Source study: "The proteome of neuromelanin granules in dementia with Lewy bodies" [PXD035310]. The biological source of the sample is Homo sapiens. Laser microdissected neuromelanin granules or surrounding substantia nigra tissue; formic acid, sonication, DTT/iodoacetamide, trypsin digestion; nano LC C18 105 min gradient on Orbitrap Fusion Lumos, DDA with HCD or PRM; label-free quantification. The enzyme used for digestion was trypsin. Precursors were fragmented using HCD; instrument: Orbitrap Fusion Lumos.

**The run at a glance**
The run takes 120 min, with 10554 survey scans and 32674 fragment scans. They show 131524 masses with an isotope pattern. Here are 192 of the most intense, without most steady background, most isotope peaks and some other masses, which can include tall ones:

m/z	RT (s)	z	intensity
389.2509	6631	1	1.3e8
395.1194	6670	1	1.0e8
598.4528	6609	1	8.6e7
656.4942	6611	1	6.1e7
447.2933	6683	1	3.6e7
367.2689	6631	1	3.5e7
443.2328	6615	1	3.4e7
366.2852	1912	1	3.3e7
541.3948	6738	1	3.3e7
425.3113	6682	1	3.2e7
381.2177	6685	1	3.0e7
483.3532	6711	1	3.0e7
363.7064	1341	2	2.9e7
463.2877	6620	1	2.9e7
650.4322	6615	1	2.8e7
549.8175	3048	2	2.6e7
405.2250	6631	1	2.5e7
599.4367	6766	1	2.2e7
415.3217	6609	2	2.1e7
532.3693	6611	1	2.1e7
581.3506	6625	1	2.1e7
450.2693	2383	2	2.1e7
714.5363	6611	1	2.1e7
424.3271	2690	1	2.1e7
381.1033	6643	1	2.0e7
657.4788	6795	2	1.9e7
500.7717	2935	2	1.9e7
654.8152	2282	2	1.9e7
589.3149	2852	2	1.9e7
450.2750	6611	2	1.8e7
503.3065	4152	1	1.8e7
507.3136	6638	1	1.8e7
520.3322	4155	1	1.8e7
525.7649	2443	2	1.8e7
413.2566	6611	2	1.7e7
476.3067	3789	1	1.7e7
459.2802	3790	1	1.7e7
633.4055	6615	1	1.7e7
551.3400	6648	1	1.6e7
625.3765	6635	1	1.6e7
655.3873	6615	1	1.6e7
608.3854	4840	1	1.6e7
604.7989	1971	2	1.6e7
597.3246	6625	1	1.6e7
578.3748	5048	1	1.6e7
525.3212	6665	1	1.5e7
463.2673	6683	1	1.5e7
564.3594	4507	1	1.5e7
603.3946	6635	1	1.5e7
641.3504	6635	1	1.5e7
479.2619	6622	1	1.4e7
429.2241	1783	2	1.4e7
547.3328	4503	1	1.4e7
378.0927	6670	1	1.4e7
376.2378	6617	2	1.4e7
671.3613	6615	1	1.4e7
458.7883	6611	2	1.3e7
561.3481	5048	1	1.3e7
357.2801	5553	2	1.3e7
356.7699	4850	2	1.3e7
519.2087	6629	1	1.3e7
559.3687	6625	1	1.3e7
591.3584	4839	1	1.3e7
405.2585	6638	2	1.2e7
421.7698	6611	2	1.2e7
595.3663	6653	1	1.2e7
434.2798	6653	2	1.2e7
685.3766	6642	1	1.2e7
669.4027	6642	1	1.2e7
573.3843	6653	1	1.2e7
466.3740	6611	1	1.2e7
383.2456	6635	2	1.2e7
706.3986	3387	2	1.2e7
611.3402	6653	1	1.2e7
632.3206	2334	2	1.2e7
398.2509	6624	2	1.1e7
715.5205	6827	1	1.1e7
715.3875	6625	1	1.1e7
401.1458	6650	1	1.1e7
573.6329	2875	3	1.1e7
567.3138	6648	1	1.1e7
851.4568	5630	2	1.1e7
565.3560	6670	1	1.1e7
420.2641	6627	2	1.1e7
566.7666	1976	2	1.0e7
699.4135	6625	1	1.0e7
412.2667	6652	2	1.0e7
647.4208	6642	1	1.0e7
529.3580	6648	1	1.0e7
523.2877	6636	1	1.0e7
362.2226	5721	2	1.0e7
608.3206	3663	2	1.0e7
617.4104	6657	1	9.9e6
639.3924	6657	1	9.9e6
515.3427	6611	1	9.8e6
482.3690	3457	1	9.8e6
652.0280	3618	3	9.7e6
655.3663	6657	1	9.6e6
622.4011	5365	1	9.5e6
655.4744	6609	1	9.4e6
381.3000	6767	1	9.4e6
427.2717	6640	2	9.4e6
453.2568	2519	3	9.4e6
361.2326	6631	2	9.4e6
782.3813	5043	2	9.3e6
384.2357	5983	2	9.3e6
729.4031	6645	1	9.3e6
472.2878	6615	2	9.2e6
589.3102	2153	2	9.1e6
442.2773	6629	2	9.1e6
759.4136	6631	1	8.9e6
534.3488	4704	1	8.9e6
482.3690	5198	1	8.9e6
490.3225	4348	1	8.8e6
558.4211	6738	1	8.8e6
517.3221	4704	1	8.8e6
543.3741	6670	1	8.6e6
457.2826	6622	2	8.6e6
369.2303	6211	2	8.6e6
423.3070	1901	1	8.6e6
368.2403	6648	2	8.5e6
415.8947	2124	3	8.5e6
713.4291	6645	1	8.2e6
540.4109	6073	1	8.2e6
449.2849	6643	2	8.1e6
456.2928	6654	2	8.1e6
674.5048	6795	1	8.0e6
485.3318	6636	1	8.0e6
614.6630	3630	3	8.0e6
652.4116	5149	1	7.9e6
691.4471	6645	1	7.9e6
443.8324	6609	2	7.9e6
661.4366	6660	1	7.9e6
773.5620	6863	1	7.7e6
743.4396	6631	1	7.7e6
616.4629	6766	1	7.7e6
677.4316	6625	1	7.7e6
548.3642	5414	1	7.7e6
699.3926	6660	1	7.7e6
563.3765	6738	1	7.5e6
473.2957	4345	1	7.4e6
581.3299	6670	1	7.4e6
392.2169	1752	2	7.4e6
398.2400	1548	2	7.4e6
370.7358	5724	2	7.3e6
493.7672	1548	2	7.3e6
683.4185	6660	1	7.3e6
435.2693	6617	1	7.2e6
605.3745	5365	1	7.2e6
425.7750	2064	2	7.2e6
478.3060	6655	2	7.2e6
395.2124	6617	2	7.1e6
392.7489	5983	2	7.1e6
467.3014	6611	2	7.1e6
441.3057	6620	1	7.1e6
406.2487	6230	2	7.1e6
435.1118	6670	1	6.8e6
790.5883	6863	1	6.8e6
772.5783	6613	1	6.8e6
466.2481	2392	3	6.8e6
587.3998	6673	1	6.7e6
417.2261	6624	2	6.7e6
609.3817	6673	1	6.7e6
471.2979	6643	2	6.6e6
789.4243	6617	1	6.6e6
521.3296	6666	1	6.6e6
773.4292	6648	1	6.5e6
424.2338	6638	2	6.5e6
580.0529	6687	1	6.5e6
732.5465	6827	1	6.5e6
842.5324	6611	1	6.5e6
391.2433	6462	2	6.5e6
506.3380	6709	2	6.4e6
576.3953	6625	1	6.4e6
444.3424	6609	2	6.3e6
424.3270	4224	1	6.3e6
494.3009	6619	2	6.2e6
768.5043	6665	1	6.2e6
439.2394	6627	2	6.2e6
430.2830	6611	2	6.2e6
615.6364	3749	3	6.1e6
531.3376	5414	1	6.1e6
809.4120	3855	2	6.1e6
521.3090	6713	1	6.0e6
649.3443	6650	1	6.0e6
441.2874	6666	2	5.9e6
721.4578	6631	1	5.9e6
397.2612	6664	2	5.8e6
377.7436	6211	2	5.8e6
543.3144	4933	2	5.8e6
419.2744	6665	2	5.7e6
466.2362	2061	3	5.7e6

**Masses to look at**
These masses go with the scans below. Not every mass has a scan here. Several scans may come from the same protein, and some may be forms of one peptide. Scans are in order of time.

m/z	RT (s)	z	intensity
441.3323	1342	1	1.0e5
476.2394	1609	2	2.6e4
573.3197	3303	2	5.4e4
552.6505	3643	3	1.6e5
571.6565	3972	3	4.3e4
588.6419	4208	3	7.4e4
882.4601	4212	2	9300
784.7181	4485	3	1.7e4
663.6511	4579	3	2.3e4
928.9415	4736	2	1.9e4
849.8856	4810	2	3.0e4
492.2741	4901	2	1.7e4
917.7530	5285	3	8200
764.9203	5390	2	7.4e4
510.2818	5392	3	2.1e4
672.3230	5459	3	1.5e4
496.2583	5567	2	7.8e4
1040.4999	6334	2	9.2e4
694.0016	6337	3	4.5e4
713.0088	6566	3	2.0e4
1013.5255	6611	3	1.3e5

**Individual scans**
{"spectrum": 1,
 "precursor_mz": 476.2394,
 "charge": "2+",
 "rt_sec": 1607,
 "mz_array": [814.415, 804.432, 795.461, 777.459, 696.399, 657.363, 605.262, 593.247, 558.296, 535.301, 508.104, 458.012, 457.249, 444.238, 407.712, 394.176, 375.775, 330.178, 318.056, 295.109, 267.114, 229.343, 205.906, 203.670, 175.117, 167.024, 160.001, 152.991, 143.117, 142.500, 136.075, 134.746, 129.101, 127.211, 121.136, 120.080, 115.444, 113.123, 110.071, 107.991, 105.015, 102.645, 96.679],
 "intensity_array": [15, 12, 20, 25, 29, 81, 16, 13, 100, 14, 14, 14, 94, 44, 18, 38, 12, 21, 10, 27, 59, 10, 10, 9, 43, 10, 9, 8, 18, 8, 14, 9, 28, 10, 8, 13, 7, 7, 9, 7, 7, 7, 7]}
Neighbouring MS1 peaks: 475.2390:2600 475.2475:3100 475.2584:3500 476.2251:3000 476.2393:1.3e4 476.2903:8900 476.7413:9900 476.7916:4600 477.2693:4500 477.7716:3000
Candidate peptides:
- M[Oxidation]FVTPGAGR	99%
Fragment assignments:
y1: 175.12
y5: 457.25
y6: 558.30
y7: 657.36
y8: 804.43
b2: 295.11
b3: 394.18
b3-CH4SO: 330.18
a2: 267.11
parent-CH4SO 2+: 444.24
immonium F: 120.08

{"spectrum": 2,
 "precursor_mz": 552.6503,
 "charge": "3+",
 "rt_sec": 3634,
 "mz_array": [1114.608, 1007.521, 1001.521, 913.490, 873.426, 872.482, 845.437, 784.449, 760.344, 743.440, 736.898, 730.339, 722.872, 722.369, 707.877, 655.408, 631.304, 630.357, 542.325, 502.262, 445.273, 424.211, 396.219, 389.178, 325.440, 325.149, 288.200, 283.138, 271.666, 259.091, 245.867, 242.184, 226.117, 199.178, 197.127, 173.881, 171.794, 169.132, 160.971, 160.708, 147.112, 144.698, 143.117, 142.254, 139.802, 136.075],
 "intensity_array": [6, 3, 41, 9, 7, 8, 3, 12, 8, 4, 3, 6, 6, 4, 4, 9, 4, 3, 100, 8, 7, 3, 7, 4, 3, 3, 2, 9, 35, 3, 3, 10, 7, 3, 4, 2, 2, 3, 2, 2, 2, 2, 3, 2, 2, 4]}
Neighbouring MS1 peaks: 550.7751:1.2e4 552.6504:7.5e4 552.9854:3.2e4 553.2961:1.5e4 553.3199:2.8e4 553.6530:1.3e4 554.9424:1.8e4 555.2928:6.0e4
Candidate peptides:
- LKPQYLEELPGQLK	99%
Fragment assignments:
y1: 147.11
y4: 445.27
y5: 542.33
y5 2+: 271.67
y6: 655.41
y7: 784.45
y8: 913.49
y12 2+: 707.88
b2: 242.18
b5: 630.36
b6: 743.44
b7: 872.48
b8: 1001.52
b9: 1114.61
internal PQ: 226.12
internal EE: 259.09
internal PGQ: 283.14
internal PQY: 389.18
internal LPGQ: 396.22
internal PQYL: 502.26
internal PQYLE: 631.30
internal PQYLEE: 760.34
immonium Y: 136.08

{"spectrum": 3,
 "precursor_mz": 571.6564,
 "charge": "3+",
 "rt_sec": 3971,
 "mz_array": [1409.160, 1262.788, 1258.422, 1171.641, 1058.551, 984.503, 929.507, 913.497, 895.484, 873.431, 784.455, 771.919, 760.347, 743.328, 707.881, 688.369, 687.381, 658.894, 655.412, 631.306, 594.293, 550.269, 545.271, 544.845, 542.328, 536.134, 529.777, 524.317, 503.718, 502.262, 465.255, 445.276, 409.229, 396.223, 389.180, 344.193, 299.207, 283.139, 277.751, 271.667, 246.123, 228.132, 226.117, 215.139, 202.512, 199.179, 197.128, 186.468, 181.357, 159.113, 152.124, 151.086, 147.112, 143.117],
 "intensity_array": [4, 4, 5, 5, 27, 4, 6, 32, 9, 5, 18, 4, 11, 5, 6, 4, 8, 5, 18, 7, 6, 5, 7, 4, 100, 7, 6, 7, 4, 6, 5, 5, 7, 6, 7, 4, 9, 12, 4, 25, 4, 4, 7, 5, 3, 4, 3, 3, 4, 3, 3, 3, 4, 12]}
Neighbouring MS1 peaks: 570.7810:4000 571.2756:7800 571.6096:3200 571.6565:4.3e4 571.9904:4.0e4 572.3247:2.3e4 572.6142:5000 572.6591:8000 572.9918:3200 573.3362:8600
Compared with scan 2, the neutral mass is about 57.02 Da heavier. Shared peaks include that scan's y1, y4, y5, y5 2+, y6, y7, y8 and y12 2+. Shifted by that mass: scan 2's b2 to 299.21, b5 to 687.38, b7 to 929.51, b8 to 1058.55, b9 to 1171.64.
Candidate peptides:
- [Carbamidomethyl]-LKPQYLEELPGQLK	60%
- LK[Carbamidomethyl]PQYLEELPGQLK	5%
Fragment assignments for the leading candidate:
y1: 147.11
y4: 445.28
y5: 542.33
y5 2+: 271.67
y6: 655.41
y7: 784.46
y8: 913.50
y12 2+: 707.88
b2: 299.21
b4: 524.32
b5: 687.38
b5 2+: 344.19
b7: 929.51
b7 2+: 465.26
b8: 1058.55
b8 2+: 529.78
b9: 1171.64
y8-H2O: 895.48
a1: 143.12
internal PQ: 226.12
internal PGQ: 283.14
internal PQY: 389.18
internal LPGQ: 396.22
internal PQYL: 502.26
internal PQYLE: 631.31
internal PQYLEE: 760.35

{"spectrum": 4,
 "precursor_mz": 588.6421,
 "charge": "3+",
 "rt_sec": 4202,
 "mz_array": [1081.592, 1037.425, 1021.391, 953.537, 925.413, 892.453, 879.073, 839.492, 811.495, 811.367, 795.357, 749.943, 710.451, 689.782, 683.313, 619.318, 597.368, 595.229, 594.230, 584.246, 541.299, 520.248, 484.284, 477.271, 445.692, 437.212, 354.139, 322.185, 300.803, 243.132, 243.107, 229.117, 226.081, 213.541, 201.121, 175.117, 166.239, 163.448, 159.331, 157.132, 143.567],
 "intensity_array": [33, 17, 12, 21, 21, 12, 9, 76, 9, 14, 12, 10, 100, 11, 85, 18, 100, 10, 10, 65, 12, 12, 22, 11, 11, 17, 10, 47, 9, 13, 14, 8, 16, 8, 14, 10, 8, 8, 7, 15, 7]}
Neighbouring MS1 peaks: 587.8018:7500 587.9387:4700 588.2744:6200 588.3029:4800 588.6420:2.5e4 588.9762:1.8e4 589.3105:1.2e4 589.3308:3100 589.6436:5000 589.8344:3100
Candidate peptides:
- IRVDIIENQVM[Oxidation]DFR	99%
Fragment assignments:
y1: 175.12
y2: 322.19
y3: 437.21
y4: 584.25
y5: 683.31
y6: 811.37
y7: 925.41
b4: 484.28
b5: 597.37
b6: 710.45
b7: 839.49
b8: 953.54
b8 2+: 477.27
b9: 1081.59
b9 2+: 541.30
y4-CH4SO: 520.25
y5-CH4SO: 619.32
y8-NH3: 1037.43
a7: 811.50
internal DI-CO: 201.12
internal DI: 229.12
internal NQ: 243.11
internal IE: 243.13

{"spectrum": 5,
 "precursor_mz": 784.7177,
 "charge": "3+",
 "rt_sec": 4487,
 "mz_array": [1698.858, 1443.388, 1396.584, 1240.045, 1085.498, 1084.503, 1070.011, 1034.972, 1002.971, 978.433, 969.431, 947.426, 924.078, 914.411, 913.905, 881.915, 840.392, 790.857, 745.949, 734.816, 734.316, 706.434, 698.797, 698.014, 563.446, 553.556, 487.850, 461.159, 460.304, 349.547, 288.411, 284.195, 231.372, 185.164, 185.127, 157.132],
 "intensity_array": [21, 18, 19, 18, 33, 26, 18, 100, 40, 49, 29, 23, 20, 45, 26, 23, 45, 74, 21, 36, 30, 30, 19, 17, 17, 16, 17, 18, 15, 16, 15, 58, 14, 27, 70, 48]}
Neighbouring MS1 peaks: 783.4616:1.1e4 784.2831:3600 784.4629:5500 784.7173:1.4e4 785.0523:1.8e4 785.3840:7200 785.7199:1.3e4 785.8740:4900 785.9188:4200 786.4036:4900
Candidate peptides:
- ALVIEM[Oxidation]VLATDM[Oxidation]SC[Carbamidomethyl]HFQQVK	90%
Fragment assignments:
y11: 1396.58
y11 2+: 698.80
y12 2+: 734.32
y13 2+: 790.86
y14 2+: 840.39
y15 2+: 913.91
y16 2+: 978.43
y17 2+: 1034.97
y18 2+: 1084.50
b2: 185.13
b3: 284.20
y15-CH4SO 2+: 881.92
y16-H2O 2+: 969.43
y17-CH4SO 2+: 1002.97
a2: 157.13
y12 2+ iso1: 734.82
y15 2+ iso1: 914.41

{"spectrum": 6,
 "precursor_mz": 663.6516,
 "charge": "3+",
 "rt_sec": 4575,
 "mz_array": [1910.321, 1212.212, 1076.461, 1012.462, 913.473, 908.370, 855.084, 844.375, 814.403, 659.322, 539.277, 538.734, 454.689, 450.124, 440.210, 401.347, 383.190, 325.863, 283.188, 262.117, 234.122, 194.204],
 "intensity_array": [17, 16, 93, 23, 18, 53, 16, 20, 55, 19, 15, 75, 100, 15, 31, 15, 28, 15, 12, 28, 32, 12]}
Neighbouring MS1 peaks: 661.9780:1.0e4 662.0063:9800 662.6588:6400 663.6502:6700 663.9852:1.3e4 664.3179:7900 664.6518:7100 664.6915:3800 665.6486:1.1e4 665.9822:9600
Candidate peptides:
- [Carbamidomethyl]-GFIGPGIDVPAPDM[Oxidation]STGER	30%
Fragment assignments:
y8: 908.37
y8 2+: 454.69
y10: 1076.46
y10 2+: 538.73
b2: 262.12
b8: 814.40
b9: 913.47
y8-CH4SO: 844.38
y10-CH4SO: 1012.46
a2: 234.12
internal PGID: 383.19

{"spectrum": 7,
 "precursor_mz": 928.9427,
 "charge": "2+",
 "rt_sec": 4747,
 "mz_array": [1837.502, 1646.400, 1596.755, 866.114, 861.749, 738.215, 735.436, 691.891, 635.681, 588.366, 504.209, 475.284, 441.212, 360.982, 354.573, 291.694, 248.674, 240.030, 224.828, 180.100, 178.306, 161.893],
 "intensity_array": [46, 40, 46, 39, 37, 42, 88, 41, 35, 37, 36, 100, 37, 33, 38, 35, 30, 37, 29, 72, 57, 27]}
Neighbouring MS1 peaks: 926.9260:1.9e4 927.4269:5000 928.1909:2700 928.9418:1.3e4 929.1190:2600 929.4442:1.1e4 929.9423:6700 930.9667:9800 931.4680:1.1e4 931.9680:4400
Candidate peptides:
- LM[Oxidation]QDDEM[Oxidation]NIFINLTK	90%
Fragment assignments:
y4: 475.28
y5: 588.37
y6: 735.44
y13: 1596.76
b4: 504.21

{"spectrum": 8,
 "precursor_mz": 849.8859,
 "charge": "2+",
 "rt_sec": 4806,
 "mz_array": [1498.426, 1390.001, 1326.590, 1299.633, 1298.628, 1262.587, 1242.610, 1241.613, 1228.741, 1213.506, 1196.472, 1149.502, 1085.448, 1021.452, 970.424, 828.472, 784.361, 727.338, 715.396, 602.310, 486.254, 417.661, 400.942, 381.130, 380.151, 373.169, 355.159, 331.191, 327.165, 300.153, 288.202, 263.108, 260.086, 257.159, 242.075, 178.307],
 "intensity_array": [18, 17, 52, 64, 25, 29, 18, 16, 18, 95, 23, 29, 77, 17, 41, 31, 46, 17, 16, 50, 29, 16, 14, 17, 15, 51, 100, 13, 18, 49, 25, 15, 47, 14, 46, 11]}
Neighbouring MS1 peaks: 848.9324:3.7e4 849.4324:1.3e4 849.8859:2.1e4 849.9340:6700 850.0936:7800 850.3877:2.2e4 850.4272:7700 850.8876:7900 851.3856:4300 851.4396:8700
Candidate peptides:
- [Carbamidomethyl]-DSLLQDGEFSM[Oxidation]DLR	70%
Fragment assignments:
y2: 288.20
y6: 784.36
y8: 970.42
y9: 1085.45
y10: 1213.51
y11: 1326.59
b2: 260.09
b3: 373.17
b4: 486.25
b10: 1149.50
y9-CH4SO: 1021.45
y10-NH3: 1196.47
y11-CH4SO: 1262.59
b2-H2O: 242.08
b3-H2O: 355.16

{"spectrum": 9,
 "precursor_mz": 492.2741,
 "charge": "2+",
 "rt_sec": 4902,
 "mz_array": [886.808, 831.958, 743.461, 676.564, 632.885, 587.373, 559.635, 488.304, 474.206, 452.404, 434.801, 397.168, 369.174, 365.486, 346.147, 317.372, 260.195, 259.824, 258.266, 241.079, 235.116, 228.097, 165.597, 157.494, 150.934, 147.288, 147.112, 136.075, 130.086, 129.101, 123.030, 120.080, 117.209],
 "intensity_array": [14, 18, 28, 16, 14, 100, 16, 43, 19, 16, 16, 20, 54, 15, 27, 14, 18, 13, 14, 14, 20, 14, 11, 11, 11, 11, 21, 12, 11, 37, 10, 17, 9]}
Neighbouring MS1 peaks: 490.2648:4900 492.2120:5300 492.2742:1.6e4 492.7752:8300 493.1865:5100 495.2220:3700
Candidate peptides:
- [Gln->pyro-Glu]-QEGVVDILK	99%
Fragment assignments:
y1: 147.11
y2: 260.20
y4: 488.30
y5: 587.37
y7: 743.46
b2: 241.08
b4: 397.17
y1-H2O: 129.10
y1-NH3: 130.09
a4: 369.17

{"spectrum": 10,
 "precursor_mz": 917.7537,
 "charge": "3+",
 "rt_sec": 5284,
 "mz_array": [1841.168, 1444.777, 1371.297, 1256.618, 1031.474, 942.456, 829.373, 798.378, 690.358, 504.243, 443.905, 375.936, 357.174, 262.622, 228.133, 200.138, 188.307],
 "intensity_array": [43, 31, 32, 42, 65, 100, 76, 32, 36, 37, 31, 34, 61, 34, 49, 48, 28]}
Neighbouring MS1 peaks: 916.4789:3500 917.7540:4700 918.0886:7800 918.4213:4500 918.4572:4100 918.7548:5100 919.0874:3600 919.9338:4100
Candidate peptides:
- [Carbamidomethyl]-AVEFQEAQAYADDNSLLFM[Oxidation]ETSAK	40%
Fragment assignments:
y7: 829.37
y8: 942.46
y11: 1256.62
b2: 228.13
b3: 357.17
b4: 504.24
b9: 1031.47
a2: 200.14

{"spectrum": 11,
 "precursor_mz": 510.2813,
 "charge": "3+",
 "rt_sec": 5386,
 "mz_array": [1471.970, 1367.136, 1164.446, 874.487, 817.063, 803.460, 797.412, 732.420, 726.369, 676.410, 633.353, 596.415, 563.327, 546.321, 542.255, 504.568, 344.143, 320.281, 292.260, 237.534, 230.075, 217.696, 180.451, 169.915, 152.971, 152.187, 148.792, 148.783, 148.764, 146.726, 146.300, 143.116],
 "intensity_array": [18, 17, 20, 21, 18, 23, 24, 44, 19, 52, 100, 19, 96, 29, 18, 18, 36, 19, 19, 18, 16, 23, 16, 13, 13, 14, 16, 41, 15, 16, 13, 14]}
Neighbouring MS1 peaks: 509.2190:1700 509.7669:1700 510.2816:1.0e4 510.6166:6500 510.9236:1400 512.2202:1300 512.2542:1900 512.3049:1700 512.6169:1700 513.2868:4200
Candidate peptides:
- NDGAAILAAVSSIAQK	90%
Fragment assignments:
y5: 546.32
y6: 633.35
y7: 732.42
y8: 803.46
y9: 874.49
b2: 230.08
b6: 542.26
b8: 726.37
b9: 797.41

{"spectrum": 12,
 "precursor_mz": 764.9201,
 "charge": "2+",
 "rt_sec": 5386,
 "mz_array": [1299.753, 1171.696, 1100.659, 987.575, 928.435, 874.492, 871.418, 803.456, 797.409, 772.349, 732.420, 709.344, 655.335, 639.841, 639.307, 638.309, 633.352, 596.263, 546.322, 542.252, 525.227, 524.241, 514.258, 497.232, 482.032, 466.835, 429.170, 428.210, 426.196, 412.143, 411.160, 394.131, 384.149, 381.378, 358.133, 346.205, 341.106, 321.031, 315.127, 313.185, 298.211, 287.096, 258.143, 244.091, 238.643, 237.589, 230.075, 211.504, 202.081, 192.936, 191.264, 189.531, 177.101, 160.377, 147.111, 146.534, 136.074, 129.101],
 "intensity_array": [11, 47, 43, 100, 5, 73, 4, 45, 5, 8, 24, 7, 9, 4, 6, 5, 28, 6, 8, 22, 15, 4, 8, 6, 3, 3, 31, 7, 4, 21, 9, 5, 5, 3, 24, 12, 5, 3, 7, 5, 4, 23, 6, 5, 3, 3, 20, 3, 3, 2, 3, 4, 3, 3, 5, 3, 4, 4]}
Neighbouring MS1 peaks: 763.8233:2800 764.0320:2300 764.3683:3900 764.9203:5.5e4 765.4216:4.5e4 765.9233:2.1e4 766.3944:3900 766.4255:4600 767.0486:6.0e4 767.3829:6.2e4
The same neutral mass as scan 11, at another charge and at about the same time. The peaks in common include scan 11's b2, b6, b9, y5, y6, y7, y8 and y9.
Candidate peptides:
- NDGAAILAAVSSIAQK	99%
Fragment assignments:
y1: 147.11
y3: 346.21
y5: 546.32
y6: 633.35
y7: 732.42
y8: 803.46
y9: 874.49
y10: 987.58
y11: 1100.66
y12: 1171.70
y14: 1299.75
b2: 230.08
b3: 287.10
b4: 358.13
b5: 429.17
b6: 542.25
b7: 655.34
b9: 797.41
y1-H2O: 129.10
y2-NH3: 258.14
b4-NH3: 341.11
b5-H2O: 411.16
b5-NH3: 412.14
b6-H2O: 524.24
b6-NH3: 525.23
b7-NH3: 638.31
b8-NH3: 709.34
a2: 202.08
a6: 514.26
internal DGA: 244.09
internal AIL: 298.21
internal IAQ: 313.19
internal DGAA: 315.13

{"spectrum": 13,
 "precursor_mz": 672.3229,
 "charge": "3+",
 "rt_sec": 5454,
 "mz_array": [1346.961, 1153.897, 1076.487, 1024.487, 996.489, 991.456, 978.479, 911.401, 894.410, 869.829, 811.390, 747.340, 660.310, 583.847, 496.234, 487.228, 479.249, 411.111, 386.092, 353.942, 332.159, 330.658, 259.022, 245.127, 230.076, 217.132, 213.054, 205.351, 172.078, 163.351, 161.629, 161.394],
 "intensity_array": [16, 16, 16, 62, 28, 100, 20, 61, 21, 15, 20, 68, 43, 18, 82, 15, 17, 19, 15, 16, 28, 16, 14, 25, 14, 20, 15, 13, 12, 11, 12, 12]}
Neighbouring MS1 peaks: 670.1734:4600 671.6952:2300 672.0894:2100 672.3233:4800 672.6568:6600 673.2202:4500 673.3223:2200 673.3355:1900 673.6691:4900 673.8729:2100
Candidate peptides:
- [Gln->pyro-Glu]-QGDKEAELGLPFSPLC[Carbamidomethyl]DR	90%
Fragment assignments:
y5: 660.31
y5 2+: 330.66
y6: 747.34
y7: 894.41
y8: 991.46
y8 2+: 496.23
b9: 911.40
b10: 1024.49
y8-H2O 2+: 487.23
a10: 996.49
internal PF-CO: 217.13
internal PF: 245.13
internal PFS: 332.16

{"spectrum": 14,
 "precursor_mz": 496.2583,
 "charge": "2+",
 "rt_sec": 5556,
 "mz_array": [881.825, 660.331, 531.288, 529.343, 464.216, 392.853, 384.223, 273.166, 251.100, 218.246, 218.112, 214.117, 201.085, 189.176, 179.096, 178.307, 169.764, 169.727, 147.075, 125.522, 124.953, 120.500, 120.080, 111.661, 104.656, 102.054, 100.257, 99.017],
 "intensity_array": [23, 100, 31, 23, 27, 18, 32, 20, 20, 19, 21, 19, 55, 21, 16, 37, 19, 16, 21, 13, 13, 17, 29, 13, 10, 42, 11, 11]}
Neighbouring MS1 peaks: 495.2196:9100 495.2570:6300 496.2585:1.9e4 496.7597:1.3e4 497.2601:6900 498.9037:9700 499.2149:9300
Candidate peptides:
- [Carbamidomethyl]-VGLGFELEA	60%
Fragment assignments:
b2: 214.12
b4: 384.22
b5: 531.29
b6: 660.33
y2-H2O: 201.09
immonium E: 102.05
immonium F: 120.08

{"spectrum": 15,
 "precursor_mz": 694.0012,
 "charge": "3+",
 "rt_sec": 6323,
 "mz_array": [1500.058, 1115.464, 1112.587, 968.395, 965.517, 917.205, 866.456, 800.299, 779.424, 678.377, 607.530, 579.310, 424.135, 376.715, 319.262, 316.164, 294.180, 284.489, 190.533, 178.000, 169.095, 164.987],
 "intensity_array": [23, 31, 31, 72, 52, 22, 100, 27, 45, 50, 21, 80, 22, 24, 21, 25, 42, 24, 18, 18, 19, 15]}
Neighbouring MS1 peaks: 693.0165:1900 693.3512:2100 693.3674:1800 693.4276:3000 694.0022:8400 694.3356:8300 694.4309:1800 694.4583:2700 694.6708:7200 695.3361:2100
Candidate peptides:
- YADDSFTPAFVSTVGIDFK	90%
Fragment assignments:
y2: 294.18
y5: 579.31
y6: 678.38
y7: 779.42
y8: 866.46
y9: 965.52
y10: 1112.59
b7: 800.30
b9: 968.40
b10: 1115.46
internal PA: 169.10
internal PAF: 316.16

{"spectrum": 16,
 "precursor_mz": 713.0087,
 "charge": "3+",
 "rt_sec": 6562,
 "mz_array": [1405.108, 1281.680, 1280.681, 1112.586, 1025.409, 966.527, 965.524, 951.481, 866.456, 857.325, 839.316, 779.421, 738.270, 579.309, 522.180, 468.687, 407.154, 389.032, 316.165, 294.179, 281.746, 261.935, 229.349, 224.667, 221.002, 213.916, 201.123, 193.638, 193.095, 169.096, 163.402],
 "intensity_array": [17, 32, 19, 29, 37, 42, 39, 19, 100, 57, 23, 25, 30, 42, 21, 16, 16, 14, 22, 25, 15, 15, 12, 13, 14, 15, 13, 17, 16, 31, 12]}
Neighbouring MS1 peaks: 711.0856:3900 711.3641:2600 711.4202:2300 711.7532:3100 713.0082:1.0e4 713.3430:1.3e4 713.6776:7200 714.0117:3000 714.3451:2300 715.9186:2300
Compared with scan 15, this peptide measures about 57.02 Da heavier. Shared peaks include scan 15's y2, y5, y7, y8, y9 and y10. Shifted by that mass: scan 15's b7 to 857.33, b9 to 1025.41.
Candidate peptides:
- [Carbamidomethyl]-YADDSFTPAFVSTVGIDFK	75%
Fragment assignments:
y2: 294.18
y5: 579.31
y7: 779.42
y8: 866.46
y9: 965.52
y10: 1112.59
y12: 1280.68
b3: 407.15
b4: 522.18
b7: 857.33
b9: 1025.41
b6-H2O: 738.27
b7-H2O: 839.32
a1: 193.10
internal PA: 169.10
internal TV: 201.12
internal PAF: 316.17
y9 iso1: 966.53

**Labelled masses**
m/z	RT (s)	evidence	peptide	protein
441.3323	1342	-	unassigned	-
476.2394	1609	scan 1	M[Oxidation]FVTPGAGR	DPYSL4
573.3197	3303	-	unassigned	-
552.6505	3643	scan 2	LKPQYLEELPGQLK	GSTM3
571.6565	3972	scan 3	[Carbamidomethyl]-LKPQYLEELPGQLK (uncertain)	GSTM3, if the peptide is right
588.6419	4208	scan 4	IRVDIIENQVM[Oxidation]DFR	GSTM3
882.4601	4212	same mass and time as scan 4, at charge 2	IRVDIIENQVM[Oxidation]DFR	GSTM3
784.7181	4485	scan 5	ALVIEM[Oxidation]VLATDM[Oxidation]SC[Carbamidomethyl]HFQQVK	PDE1B
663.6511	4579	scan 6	[Carbamidomethyl]-GFIGPGIDVPAPDM[Oxidation]STGER (only a guess)	GLUD1, if the peptide is right
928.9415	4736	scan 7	LM[Oxidation]QDDEM[Oxidation]NIFINLTK	PDE1B
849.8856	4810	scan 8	[Carbamidomethyl]-DSLLQDGEFSM[Oxidation]DLR (uncertain)	PFN1, if the peptide is right
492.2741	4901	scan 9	[Gln->pyro-Glu]-QEGVVDILK	PTPN5
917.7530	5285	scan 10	[Carbamidomethyl]-AVEFQEAQAYADDNSLLFM[Oxidation]ETSAK (only a guess)	RAB5C, if the peptide is right
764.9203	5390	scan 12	NDGAAILAAVSSIAQK	NDUFS1
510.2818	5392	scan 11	NDGAAILAAVSSIAQK	NDUFS1
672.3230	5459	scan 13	[Gln->pyro-Glu]-QGDKEAELGLPFSPLC[Carbamidomethyl]DR	PDE1B (or a close relative)
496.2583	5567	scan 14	[Carbamidomethyl]-VGLGFELEA (uncertain)	VDAC3, if the peptide is right
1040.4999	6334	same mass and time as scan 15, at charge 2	YADDSFTPAFVSTVGIDFK	RAB3A (or a close relative)
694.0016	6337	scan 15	YADDSFTPAFVSTVGIDFK	RAB3A (or a close relative)
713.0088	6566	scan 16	[Carbamidomethyl]-YADDSFTPAFVSTVGIDFK (uncertain)	RAB3A (or a close relative), if the peptide is right
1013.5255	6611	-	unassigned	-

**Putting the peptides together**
- Scans 2 and 4: 2 peptides of Glutathione S-transferase Mu 3 (GSTM3, P21266). These scans cover residues 99-112 and 127-140 of its 225 residues. Scan 3 may belong here too.
- Scans 5, 7 and 13: 3 peptides of Dual specificity calcium/calmodulin-dependent 3',5'-cyclic nucleotide phosphodiesterase 1B (PDE1B, Q01064). These scans cover residues 303-317, 325-344 and 395-412 of its 536 residues. 1 of the peptides could also come from a close relative.